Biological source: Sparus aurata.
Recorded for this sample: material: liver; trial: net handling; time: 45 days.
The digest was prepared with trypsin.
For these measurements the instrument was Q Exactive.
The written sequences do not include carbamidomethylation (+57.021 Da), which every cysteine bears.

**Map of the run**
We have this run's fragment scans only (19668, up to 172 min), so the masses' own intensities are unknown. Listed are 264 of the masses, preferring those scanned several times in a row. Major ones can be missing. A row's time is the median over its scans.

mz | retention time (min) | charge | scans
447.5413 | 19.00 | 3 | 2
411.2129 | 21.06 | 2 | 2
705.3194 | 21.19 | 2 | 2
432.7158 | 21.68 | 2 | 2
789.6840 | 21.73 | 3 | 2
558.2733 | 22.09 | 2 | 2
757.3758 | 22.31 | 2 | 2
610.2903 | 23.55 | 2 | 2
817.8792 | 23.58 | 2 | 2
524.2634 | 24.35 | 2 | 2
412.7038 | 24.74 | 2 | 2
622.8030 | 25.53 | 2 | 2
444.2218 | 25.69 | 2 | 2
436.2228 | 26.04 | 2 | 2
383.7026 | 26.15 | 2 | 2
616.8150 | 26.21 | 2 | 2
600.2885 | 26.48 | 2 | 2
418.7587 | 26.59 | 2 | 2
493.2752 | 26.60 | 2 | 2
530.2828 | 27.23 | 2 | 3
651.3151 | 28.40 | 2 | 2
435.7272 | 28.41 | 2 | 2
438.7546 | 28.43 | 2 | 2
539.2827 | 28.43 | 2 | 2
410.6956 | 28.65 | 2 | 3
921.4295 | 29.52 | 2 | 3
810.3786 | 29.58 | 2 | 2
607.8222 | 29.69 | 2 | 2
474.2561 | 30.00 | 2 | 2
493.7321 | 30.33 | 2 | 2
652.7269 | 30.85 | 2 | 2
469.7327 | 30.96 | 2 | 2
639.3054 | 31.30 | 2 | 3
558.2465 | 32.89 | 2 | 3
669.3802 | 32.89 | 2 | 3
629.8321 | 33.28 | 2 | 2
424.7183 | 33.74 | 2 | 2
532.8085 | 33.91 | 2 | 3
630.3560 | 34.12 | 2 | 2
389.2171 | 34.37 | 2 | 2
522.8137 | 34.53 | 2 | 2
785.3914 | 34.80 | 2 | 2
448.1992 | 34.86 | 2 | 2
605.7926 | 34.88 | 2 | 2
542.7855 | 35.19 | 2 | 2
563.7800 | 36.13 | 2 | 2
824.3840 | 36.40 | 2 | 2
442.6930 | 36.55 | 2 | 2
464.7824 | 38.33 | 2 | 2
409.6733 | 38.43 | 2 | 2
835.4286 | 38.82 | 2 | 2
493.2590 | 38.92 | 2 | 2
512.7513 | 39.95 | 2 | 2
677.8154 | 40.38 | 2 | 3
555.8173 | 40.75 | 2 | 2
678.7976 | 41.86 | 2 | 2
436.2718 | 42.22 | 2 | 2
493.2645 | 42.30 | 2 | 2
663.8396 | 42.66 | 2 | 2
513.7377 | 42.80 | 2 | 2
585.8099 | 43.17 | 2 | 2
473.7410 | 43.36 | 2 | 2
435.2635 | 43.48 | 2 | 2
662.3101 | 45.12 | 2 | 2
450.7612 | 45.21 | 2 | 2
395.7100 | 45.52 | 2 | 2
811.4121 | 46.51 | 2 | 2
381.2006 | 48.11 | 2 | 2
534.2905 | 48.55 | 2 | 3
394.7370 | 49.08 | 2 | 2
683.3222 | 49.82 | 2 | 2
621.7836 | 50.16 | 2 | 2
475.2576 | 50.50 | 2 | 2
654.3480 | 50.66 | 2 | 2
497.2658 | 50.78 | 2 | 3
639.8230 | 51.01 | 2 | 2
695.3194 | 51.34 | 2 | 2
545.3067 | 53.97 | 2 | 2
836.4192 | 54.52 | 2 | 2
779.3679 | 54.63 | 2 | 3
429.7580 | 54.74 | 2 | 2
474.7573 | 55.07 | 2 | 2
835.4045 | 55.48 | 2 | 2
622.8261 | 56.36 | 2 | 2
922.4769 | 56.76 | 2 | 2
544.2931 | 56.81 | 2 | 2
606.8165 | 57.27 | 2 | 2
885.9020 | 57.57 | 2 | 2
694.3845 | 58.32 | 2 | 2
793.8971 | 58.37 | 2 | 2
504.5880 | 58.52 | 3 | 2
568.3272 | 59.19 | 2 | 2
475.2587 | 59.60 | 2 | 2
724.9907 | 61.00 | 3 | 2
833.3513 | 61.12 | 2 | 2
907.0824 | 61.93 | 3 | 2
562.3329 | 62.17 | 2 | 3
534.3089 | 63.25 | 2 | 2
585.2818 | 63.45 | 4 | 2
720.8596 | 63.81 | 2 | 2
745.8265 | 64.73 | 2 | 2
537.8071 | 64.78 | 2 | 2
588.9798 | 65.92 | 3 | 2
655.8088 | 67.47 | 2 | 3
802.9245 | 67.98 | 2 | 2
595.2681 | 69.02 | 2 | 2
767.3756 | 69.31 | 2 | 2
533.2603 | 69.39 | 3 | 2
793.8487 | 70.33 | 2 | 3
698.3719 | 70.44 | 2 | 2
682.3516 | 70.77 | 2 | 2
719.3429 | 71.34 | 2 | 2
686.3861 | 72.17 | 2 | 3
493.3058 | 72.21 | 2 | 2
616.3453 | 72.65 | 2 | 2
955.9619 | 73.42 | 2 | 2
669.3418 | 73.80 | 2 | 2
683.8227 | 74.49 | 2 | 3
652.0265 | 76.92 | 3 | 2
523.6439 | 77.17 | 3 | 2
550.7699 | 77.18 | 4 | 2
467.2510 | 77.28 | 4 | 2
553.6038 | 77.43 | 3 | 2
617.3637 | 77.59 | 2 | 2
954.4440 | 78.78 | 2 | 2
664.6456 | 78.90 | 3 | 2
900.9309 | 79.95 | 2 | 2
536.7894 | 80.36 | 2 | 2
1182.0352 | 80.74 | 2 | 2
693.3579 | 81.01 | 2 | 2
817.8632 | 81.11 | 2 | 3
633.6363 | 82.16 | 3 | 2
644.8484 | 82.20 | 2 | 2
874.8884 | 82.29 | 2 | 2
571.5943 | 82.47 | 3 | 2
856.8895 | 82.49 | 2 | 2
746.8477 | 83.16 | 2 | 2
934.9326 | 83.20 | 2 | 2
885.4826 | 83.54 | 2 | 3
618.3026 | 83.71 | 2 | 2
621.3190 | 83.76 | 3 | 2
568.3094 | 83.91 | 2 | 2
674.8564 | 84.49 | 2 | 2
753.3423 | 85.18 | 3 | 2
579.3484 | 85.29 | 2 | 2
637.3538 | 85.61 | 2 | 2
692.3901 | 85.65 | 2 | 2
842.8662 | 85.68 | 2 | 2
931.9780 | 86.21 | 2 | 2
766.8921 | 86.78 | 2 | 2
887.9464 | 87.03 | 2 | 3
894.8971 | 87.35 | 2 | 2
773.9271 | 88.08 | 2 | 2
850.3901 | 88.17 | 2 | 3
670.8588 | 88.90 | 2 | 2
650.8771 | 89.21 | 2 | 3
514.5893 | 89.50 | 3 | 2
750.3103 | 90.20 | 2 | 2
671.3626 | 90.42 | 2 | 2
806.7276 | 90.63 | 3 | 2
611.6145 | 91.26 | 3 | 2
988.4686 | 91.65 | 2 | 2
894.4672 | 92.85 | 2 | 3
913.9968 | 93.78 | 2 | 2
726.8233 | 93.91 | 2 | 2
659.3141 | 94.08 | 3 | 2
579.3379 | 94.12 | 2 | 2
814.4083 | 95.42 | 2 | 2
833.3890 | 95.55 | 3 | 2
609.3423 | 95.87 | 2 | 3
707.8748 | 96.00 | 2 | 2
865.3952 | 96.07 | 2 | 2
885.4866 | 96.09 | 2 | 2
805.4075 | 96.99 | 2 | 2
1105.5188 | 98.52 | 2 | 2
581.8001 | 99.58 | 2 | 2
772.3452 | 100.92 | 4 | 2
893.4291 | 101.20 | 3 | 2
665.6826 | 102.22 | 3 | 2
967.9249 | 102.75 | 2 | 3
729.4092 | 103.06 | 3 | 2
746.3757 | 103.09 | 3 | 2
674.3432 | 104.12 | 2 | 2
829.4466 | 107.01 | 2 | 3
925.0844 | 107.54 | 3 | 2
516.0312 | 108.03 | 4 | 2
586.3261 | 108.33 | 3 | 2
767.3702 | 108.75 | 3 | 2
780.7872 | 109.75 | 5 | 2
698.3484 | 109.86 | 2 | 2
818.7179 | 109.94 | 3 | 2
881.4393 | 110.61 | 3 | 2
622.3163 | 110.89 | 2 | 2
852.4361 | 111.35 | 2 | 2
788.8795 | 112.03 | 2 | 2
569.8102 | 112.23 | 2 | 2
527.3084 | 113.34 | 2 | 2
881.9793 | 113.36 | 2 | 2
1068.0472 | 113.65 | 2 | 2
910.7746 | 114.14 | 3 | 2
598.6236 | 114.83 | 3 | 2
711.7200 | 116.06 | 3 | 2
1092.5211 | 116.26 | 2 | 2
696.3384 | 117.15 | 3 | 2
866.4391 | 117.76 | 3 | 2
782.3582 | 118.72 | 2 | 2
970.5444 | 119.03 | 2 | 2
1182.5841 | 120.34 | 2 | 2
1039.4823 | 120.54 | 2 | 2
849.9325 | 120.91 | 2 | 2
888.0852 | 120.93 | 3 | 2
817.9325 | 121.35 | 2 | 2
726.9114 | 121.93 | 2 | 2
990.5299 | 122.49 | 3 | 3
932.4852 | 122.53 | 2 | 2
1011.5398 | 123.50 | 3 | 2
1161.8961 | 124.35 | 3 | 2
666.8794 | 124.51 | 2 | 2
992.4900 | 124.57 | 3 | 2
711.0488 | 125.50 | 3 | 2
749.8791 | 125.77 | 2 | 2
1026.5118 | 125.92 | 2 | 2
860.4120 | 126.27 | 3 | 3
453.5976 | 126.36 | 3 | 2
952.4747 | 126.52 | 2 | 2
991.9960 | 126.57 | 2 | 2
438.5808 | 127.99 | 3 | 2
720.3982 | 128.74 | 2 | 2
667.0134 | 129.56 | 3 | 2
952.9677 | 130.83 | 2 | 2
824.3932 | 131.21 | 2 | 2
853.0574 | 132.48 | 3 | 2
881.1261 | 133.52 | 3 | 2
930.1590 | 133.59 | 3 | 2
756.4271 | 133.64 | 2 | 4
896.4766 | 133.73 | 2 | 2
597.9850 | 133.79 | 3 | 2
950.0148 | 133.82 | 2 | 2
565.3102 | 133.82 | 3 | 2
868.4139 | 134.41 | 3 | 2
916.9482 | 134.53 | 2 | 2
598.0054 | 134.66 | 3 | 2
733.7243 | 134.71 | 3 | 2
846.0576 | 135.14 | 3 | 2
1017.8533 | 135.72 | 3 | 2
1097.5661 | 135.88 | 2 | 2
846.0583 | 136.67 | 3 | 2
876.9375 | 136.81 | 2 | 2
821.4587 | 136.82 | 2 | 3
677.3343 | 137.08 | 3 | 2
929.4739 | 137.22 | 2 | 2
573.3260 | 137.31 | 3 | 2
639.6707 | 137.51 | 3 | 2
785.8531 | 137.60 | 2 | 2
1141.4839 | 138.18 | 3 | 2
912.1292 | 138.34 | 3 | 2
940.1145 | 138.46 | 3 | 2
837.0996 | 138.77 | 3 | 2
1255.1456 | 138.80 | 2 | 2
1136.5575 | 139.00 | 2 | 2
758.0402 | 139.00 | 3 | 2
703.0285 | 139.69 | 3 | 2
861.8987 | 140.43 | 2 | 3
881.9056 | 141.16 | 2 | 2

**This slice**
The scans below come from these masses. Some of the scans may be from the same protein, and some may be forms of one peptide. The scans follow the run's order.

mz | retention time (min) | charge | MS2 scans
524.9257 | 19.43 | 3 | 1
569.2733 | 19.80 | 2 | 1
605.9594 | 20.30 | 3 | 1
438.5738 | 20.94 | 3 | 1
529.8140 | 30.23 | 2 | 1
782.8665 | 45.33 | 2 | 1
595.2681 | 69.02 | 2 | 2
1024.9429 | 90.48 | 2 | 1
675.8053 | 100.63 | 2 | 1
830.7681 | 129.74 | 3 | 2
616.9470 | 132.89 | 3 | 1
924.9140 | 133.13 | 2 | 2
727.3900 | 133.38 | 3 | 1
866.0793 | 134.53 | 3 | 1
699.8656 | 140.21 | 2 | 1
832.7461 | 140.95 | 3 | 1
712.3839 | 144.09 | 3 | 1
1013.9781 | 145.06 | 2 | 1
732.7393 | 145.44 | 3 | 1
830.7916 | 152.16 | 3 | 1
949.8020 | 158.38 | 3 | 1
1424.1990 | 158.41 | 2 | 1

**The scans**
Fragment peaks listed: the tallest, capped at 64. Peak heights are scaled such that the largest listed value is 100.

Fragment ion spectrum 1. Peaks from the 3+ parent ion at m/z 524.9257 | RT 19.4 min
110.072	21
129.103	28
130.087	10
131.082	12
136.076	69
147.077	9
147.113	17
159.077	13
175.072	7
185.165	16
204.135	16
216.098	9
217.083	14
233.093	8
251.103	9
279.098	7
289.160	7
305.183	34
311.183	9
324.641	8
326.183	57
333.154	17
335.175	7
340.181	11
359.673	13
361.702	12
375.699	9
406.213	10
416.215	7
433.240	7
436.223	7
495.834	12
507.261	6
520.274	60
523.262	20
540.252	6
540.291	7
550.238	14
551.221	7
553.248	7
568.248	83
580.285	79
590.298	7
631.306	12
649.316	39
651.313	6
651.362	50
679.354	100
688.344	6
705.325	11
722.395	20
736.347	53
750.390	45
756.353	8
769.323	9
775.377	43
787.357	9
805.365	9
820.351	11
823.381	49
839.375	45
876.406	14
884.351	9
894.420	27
Ranked matches:
1) GPRPDGVASSESQTGK | 99%
Interpreted peaks: y1-H2O 129.103, y1-NH3 130.087, internal AS-CO 131.082, internal SS-CO 147.077, y1 147.113, internal AS 159.077, internal SS 175.072, y2 204.135, internal SQ 216.098, internal SE 217.083, y3 305.183, b3 311.183, b7^2+ 340.181, y7-H2O^2+ 359.673, b8^2+ 375.699, y4-NH3 416.215, y4 433.240, y5 520.274, b5 523.262, b6 580.285, y6-H2O 631.306, y6 649.316, a7 651.362, b7 679.354, b15-NH3^2+ 705.325, a8 722.395, y7 736.347, b8 750.390, y8-H2O 805.365, y8 823.381, y9-H2O 876.406, y9 894.420

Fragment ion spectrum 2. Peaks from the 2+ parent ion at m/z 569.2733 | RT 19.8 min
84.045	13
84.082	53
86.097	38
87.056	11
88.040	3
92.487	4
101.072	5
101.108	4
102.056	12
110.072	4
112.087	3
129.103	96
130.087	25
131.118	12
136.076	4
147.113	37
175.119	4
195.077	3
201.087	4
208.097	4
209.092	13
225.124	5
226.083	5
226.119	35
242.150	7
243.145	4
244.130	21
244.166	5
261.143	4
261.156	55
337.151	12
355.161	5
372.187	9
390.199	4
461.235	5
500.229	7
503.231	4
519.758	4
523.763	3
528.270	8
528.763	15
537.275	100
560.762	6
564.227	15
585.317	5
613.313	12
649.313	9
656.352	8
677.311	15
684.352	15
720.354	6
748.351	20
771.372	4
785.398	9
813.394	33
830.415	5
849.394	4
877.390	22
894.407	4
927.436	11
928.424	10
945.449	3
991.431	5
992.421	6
Ranked matches:
1) RM(+15.99)EMLAENK | 55%
2) RMEM(+15.99)LAENK | 45%
Same sequence; the site is what is uncertain.
Interpreted peaks (best match): E-H2O immonium 84.045, K-NH3 immonium 84.082, L/I immonium 86.097, N immonium 87.056, K immonium 101.108, E immonium 102.056, R-NH3 immonium 112.087, y1-H2O 129.103, y1-NH3 130.087, y1 147.113, y2-H2O 243.145, y2-NH3 244.130, y2 261.156, y3-H2O 372.187, y3 390.199, y4 461.235, b4-CH4SO 500.229, precursor-CH4SO^2+ 537.275, precursor-NH3^2+ 560.762, b4 564.227, b5-CH4SO 613.313, a5 649.313, b5 677.311, b6-CH4SO 684.352, a6 720.354, b6 748.351, b7-CH4SO 813.394, a7 849.394, b7 877.390, b8-CH4SO 927.436, b8 991.431

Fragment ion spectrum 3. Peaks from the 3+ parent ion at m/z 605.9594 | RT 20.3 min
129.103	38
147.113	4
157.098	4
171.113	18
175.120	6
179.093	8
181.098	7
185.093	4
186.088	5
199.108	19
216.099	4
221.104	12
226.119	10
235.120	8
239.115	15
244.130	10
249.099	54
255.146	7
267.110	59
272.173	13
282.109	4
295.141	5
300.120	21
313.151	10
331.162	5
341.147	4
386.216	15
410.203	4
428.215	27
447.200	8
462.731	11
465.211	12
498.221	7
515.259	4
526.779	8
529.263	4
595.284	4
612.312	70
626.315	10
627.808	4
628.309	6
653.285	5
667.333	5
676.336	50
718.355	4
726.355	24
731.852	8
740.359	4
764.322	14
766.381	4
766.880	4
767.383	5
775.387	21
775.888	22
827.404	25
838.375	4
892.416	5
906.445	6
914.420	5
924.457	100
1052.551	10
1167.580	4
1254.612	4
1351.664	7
Ranked matches:
1) (+42.01)-SHPTPSDKPTNPENPR | 99%
Interpreted peaks: internal PS-CO 157.098, internal PT-CO 171.113, y1 175.120, internal PT-H2O 181.098, internal PS 185.093, internal PT 199.108, internal TN 216.099, internal HP 235.120, a2 239.115, internal DK 244.130, b2-H2O 249.099, y2-NH3 255.146, b2 267.110, y2 272.173, internal PSD-H2O 282.109, internal PTN-H2O 295.141, internal PSD 300.120, internal PTN 313.151, internal SDK 331.162, internal NPE 341.147, y3 386.216, internal PTNP 410.203, internal PSDK 428.215, b4-H2O 447.200, y8^2+ 462.731, b4 465.211, internal PTPSD 498.221, y4 515.259, y9^2+ 526.779, y5-NH3 595.284, y5 612.312, internal PTPSDK 626.315, y11^2+ 627.808, y11^2+ M+1 628.309, y12-H2O^2+ 667.333, y12^2+ 676.336, y6 726.355, b7 764.322, y14-H2O^2+ 766.381, y14-NH3^2+ 766.880, y14-NH3^2+ M+1 767.383, y14^2+ 775.387, y14^2+ M+1 775.888, y7 827.404, b8 892.416, y8-H2O 906.445, y8 924.457, y9 1052.551, y10 1167.580, y11 1254.612, y12 1351.664

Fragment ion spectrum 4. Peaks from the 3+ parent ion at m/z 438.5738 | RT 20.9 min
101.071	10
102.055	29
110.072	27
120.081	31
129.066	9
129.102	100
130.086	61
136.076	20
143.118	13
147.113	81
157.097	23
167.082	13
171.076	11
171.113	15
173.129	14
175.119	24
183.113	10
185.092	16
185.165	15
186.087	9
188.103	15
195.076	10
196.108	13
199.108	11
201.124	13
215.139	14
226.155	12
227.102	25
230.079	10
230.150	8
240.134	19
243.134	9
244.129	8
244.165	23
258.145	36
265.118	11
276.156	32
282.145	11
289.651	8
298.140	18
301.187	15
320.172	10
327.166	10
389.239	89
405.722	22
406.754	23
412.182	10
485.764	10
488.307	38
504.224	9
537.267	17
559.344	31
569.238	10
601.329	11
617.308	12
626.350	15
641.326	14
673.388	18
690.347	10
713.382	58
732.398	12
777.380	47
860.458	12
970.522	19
Ranked matches:
1) NTKPEANAVLEK | 99%
Interpreted peaks: E immonium 102.055, y1-H2O 129.102, y1-NH3 130.086, y1 147.113, a2 188.103, y2-H2O 258.145, y2 276.156, internal PEA 298.140, b3-NH3 327.166, y3 389.239, internal PEAN 412.182, y9^2+ 485.764, y4 488.307, y5 559.344, b6 641.326, y6 673.388, y9 970.522

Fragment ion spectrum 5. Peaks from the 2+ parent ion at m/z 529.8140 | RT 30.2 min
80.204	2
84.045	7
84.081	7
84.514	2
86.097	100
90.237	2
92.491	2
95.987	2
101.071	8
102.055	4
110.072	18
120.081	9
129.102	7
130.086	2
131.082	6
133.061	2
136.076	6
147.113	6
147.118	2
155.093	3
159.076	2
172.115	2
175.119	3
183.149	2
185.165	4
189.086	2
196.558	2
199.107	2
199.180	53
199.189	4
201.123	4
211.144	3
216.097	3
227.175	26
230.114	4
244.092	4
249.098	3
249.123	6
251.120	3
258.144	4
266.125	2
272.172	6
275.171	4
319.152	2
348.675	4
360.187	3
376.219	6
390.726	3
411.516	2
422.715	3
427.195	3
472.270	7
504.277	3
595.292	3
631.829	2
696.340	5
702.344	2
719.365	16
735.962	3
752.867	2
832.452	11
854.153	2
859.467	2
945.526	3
Ranked matches:
1) LLISQQTQK | 99%
Interpreted peaks: Q-NH3 immonium 84.045, K-NH3 immonium 84.081, L/I immonium 86.097, Q immonium 101.071, y1-H2O 129.102, y1-NH3 130.086, y1 147.113, a2 199.180, internal IS 201.123, internal SQ 216.097, b2 227.175, internal QT 230.114, y2-NH3 258.144, y2 275.171, y6^2+ 360.187, y3 376.219, y4 504.277, y6-NH3 702.344, y6 719.365, y7 832.452, y8 945.526

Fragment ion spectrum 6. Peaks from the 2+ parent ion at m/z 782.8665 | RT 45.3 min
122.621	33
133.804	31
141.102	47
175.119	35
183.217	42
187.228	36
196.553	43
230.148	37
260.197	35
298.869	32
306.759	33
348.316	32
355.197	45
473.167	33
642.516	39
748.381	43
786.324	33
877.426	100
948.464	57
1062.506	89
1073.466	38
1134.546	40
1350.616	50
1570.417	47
Ranked matches:
1) LTGCANAEELTTER | 90%
Interpreted peaks: y1 175.119, y6 748.381, y7 877.426, y8 948.464, y9 1062.506

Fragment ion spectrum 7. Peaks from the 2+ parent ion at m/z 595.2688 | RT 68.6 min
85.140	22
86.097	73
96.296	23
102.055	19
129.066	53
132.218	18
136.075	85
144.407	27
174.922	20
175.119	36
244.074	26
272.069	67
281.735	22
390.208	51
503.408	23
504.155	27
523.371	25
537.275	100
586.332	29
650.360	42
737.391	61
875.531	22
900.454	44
Ranked matches:
1) ECYSLFTNR | 99%
Interpreted peaks: L/I immonium 86.097, a1 102.055, Y immonium 136.075, y1 175.119, b2-H2O 272.069, y3 390.208, y4 537.275, y5 650.360, y6 737.391, y7 900.454

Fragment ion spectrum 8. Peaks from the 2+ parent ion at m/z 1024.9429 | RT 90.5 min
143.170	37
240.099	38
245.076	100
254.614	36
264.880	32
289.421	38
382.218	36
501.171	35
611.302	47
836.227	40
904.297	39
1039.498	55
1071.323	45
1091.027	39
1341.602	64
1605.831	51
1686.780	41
Ranked matches:
1) DEFTNTCAADAEIETAYK | 60%
2) none of these | 40%
Interpreted peaks: b2 245.076, y5 611.302, y9 1039.498, y12 1341.602

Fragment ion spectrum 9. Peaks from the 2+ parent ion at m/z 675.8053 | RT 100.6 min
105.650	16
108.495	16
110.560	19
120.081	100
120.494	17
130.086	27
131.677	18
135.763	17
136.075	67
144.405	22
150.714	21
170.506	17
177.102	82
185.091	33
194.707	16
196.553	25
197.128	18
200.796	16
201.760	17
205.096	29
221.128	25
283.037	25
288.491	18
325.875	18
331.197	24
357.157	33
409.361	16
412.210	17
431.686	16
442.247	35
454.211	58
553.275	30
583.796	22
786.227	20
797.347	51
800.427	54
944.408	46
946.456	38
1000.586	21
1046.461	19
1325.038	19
Ranked matches:
1) GFTTFDEVCFK | 99%
Interpreted peaks: F immonium 120.081, y1-NH3 130.086, a2 177.102, b2 205.096, y3 454.211, y4 553.275, y6 797.347, y7 944.408

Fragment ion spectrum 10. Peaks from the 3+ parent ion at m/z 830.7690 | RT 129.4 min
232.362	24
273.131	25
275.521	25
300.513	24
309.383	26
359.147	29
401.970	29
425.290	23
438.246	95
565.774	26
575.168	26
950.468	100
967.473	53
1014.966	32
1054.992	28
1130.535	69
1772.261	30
Ranked matches:
1) SPDEGAITPVYLALLPAGATDPHGK | 60%
2) none of these | 40%
Interpreted peaks: y4 438.246, y10 950.468, b10 967.473, b11 1130.535

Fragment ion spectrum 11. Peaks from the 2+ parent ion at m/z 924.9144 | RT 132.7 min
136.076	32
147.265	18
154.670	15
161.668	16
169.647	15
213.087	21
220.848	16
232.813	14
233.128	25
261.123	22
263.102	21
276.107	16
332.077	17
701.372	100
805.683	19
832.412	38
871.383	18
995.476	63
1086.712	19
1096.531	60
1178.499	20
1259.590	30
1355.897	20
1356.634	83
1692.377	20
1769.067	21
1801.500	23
Ranked matches:
1) ETFDPYTYMPFGAGPR | 90%
Interpreted peaks: Y immonium 136.076, b2-H2O 213.087, internal PY-CO 233.128, internal PY 261.123, internal FD 263.102, y7 701.372, y8 832.412, y9 995.476, y10 1096.531, y11 1259.590, y12 1356.634

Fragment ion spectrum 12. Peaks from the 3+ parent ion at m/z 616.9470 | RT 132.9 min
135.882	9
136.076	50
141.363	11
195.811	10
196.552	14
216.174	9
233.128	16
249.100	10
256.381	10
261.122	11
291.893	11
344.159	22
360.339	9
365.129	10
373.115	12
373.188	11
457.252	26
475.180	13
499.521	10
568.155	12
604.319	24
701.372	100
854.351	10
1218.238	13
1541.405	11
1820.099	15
Ranked matches:
1) ETFDPYTYMPFGAGPR | 90%
Interpreted peaks: Y immonium 136.076, internal PY-CO 233.128, internal PY 261.122, internal PFGA 373.188, y5 457.252, b4-H2O 475.180, y6 604.319, y7 701.372, b7 854.351

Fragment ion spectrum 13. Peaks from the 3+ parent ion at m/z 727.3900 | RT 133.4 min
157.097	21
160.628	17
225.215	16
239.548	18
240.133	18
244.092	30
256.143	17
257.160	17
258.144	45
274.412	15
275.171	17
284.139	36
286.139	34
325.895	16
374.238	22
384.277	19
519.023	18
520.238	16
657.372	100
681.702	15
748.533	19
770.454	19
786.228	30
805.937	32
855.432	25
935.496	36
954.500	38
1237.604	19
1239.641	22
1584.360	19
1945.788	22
Ranked matches:
1) GVQDAVVGEGTHFLIPWVQK | 90%
Interpreted peaks: b2 157.097, internal GEG 244.092, a3 257.160, y2-NH3 258.144, y2 275.171, internal DAV 286.139, y3 374.238, y5 657.372, y6 770.454, y14^2+ 805.937

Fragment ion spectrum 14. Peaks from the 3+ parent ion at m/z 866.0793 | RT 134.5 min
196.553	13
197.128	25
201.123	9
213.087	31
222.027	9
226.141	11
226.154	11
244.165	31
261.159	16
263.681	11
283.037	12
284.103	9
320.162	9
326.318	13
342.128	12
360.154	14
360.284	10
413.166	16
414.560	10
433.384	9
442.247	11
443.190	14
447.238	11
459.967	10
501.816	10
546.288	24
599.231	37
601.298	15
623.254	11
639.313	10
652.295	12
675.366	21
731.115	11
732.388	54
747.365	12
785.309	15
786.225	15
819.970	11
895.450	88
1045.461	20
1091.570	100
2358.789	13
Ranked matches:
1) FIWPEDAGEPDFTPVYGTTQTPK | 90%
Interpreted peaks: internal PV 197.128, internal PD 213.087, y2-H2O 226.154, y2 244.165, b2 261.159, internal VYG 320.162, internal PED 342.128, internal PDF 360.154, internal PEDA 413.166, b3 447.238, y10^2+ 546.288, internal PEDAGE 599.231, y6 675.366, y7 732.388, y8 895.450, b9 1045.461, y10 1091.570

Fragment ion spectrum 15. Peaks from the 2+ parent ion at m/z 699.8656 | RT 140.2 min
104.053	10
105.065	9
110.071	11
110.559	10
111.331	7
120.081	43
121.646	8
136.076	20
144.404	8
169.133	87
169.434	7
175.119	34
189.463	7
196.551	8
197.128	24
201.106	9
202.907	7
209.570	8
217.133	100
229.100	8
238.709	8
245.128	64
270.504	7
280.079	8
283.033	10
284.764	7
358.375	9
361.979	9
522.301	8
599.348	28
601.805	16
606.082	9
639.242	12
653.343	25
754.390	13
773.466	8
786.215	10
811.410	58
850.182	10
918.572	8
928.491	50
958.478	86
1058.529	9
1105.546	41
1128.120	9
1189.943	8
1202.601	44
Ranked matches:
1) PVPFFGTMLAYR | 99%
Interpreted peaks: M immonium 104.053, F immonium 120.081, Y immonium 136.076, a2 169.133, y1 175.119, b2 197.128, internal PF-CO 217.133, internal PF 245.128, y4 522.301, y10^2+ 601.805, y5 653.343, y6 754.390, y7 811.410, y8 958.478, y9 1105.546, y10 1202.601

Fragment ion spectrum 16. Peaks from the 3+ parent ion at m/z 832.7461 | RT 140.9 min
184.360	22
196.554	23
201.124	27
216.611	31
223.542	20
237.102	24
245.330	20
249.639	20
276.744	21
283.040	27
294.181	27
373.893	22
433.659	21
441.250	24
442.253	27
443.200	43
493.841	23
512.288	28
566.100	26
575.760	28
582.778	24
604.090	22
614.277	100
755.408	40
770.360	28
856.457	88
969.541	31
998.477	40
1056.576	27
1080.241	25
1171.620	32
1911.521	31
Ranked matches:
1) PM(+15.99)FHQLDINDVNSITTAAAFFK | 70%
2) P(+15.99)MFHQLDINDVNSITTAAAFFK | 30%
Same sequence; the site is what is uncertain.
Interpreted peaks (best match): internal SI 201.124, y2 294.181, y3 441.250, b7^2+ 443.200, y4 512.288, b10^2+ 614.277, y7 755.408, b6 770.360, y8 856.457, y9 969.541, b8 998.477, y10 1056.576

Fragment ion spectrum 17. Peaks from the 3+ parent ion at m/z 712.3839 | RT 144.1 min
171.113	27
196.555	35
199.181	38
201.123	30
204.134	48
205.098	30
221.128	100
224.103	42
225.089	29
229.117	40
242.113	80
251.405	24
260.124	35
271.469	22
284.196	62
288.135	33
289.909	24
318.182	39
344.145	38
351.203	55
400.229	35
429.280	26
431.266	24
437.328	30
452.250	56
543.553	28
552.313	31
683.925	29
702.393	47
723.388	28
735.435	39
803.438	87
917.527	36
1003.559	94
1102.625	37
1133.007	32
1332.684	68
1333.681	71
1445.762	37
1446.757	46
Ranked matches:
1) ASTFGLILDDVSLTHLTFGK | 90%
Interpreted peaks: y2 204.134, b3-H2O 242.113, b3 260.124, internal GLI 284.196, internal FGL 318.182, internal LDD 344.145, y3 351.203, internal FGLI 431.266, y4 452.250, y6 702.393, y13^2+ 723.388, y7 803.438, y9 1003.559, y10 1102.625, y13 1445.762, y13 M+1 1446.757

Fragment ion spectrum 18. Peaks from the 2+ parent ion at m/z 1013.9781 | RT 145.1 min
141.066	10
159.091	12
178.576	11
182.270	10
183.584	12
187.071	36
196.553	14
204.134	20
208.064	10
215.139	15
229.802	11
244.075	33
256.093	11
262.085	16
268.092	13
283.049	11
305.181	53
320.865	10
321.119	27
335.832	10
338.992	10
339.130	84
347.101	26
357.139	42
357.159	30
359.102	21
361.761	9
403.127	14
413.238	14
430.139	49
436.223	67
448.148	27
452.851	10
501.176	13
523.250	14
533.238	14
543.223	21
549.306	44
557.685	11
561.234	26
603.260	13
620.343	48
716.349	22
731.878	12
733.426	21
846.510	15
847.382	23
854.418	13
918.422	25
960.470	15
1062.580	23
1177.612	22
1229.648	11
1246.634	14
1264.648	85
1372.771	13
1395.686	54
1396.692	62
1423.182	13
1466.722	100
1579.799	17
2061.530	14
Ranked matches:
1) ADCTIAMSDTDLLALMTGK | 99%
Interpreted peaks: b2 187.071, y2 204.134, internal TI 215.139, internal CT-H2O 244.075, internal CT 262.085, y3 305.181, b3 347.101, internal DLLA 413.238, b4-H2O 430.139, y4 436.223, b4 448.148, a5 533.238, b5-H2O 543.223, y5 549.306, b5 561.234, y6 620.343, y7 733.426, y8 846.510, y10 1062.580, y11 1177.612, y12-H2O 1246.634, y12 1264.648, y13 1395.686, y13 M+1 1396.692, y14 1466.722, y15 1579.799

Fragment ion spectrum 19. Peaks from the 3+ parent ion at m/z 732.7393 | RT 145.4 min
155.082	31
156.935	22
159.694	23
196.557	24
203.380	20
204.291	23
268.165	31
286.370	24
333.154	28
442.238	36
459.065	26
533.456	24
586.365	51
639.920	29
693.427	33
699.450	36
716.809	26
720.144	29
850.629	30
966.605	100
Ranked matches:
1) LTLQEDLTNMAPGLIIQAVR | 60%
2) none of these | 40%
Interpreted peaks: internal PGL 268.165, y5 586.365, y6 699.450, y9 966.605

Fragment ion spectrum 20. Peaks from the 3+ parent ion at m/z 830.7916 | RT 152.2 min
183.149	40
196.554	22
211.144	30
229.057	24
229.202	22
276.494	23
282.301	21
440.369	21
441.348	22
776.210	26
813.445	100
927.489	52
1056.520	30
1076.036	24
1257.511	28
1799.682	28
Ranked matches:
1) PIPIFGNLLELNLENPLADLER | 60%
2) none of these | 40%
Interpreted peaks: a2 183.149, b2 211.144, y7 813.445, y8 927.489, y9 1056.520

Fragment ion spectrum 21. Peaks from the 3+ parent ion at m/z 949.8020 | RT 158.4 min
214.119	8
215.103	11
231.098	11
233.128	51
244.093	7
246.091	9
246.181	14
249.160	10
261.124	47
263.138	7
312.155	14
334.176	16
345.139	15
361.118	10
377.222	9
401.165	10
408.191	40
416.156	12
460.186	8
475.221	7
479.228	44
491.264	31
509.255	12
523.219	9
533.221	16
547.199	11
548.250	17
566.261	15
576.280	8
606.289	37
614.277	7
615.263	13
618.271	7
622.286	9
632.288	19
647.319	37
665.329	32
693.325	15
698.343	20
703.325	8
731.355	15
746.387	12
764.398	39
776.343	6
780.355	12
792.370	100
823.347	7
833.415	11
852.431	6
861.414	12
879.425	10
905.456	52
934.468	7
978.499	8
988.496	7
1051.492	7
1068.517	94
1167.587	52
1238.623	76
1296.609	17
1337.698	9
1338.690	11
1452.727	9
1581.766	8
Ranked matches:
1) DVPYFASVVSTTENVAVYIWDNMVK | 99%
Interpreted peaks: internal NV 214.119, b2 215.103, internal TE 231.098, internal PY-CO 233.128, internal EN 244.093, internal NM 246.091, y2 246.181, internal PY 261.124, internal VY 263.138, b3 312.155, internal AVY 334.176, internal TEN 345.139, internal DNM 361.118, y3 377.222, internal PYF 408.191, internal WDN 416.156, internal DNMV 460.186, b4 475.221, internal PYFA 479.228, y4 491.264, internal WDNM 547.199, internal PYFAS 566.261, y5 606.289, b5 622.286, a6 665.329, b6 693.325, b7 780.355, y6 792.370, b8-H2O 861.414, b8 879.425, y7 905.456, b9 978.499, y8-NH3 1051.492, y8 1068.517, y9 1167.587, y10 1238.623, y11 1337.698, y11 M+1 1338.690

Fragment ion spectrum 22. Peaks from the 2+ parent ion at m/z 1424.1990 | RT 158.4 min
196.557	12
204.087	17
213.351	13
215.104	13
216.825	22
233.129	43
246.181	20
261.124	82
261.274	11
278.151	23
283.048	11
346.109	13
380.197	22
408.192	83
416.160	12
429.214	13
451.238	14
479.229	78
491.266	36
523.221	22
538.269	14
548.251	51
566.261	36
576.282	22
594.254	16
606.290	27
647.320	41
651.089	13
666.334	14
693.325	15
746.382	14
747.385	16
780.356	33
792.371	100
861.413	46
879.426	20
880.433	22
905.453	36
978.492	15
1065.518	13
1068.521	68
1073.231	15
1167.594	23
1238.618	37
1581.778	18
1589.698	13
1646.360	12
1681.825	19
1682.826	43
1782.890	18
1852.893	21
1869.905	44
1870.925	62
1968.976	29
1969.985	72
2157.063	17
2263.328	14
The same neutral mass as scan 21, in a different charge state and at about the same time. Recurring here: that scan's y2, y4, y5, y6, y7, y8, y9 and y10.
Ranked matches:
1) DVPYFASVVSTTENVAVYIWDNMVK | 99%
Interpreted peaks: b2 215.104, y2 246.181, internal PYF 408.192, internal WDN 416.160, internal PYFA 479.229, y4 491.266, internal PYFAS 566.261, y5 606.290, b6 693.325, b7 780.356, y6 792.371, b8-H2O 861.413, b8 879.426, b8 M+1 880.433, y7 905.453, b9 978.492, b10 1065.518, y8 1068.521, y9 1167.594, y10 1238.618, y14 1681.825, y15 1782.890, y16-NH3 1852.893, y16 1869.905, y17 1968.976

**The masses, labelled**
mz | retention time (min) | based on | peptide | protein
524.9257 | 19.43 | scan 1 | GPRPDGVASSESQTGK | G3BP2
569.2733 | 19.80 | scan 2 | RM(+15.99)EMLAENK (site uncertain) | Cytochrome P450, family 2, subfamily X, polypeptide 9 (A0A671VJ39)
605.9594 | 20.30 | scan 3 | (+42.01)-SHPTPSDKPTNPENPR | PPID
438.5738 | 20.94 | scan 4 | NTKPEANAVLEK | CLIC5
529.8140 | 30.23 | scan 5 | LLISQQTQK | ERLIN2
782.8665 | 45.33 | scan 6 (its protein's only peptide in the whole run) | LTGCANAEELTTER | SCFD2 (rests on one peptide)
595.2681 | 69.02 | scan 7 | ECYSLFTNR | Cytochrome P450 3A (A0A671TVE8)
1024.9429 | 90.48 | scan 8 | DEFTNTCAADAEIETAYK (uncertain) | CLIC5, if the peptide is right
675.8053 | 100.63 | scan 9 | GFTTFDEVCFK | a variant or close relative of Cytochrome P450 3A (A0A671TVE8)
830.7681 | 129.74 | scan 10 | SPDEGAITPVYLALLPAGATDPHGK (uncertain) | carbonyl reductase (NADPH) (K7P680), if the peptide is right
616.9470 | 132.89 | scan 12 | ETFDPYTYMPFGAGPR | Cytochrome P450 3A (A0A671TVE8)
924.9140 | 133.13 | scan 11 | ETFDPYTYMPFGAGPR | Cytochrome P450 3A (A0A671TVE8)
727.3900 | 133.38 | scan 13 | GVQDAVVGEGTHFLIPWVQK | PHB1
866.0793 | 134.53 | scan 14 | FIWPEDAGEPDFTPVYGTTQTPK | Cytochrome P450, family 2, subfamily X, polypeptide 9 (A0A671VJ39)
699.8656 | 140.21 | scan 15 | PVPFFGTMLAYR | Cytochrome P450 3A (A0A671TVE8)
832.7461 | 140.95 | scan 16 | PM(+15.99)FHQLDINDVNSITTAAAFFK (site uncertain) | carbonyl reductase (NADPH) (K7P680)
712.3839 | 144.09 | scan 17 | ASTFGLILDDVSLTHLTFGK | PHB1
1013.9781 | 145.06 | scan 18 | ADCTIAMSDTDLLALMTGK | PODN
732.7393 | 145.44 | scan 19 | LTLQEDLTNMAPGLIIQAVR (uncertain) | ERLIN2, if the peptide is right
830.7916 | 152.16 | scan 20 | PIPIFGNLLELNLENPLADLER (uncertain) | Cytochrome P450, family 2, subfamily X, polypeptide 9 (A0A671VJ39), if the peptide is right
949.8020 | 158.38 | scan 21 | DVPYFASVVSTTENVAVYIWDNMVK | PTS
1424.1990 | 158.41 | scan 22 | DVPYFASVVSTTENVAVYIWDNMVK | PTS

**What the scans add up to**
- Scans 2 and 14: 2 peptides of Cytochrome P450, family 2, subfamily X, polypeptide 9 (LOC115586055, A0A671VJ39). These scans cover residues 250-258 and 463-485 of its 494 residues. Scan 20 may belong here too.
- Scans 7, 9, 11, 12 and 15: 4 peptides of Cytochrome P450 3A (LOC115579252, A0A671TVE8) or of its close relatives.
- Scans 13 and 17: 2 peptides of Prohibitin (PHB1, A0A671W5R5). These scans cover residues 43-62 and 157-176 of its 271 residues.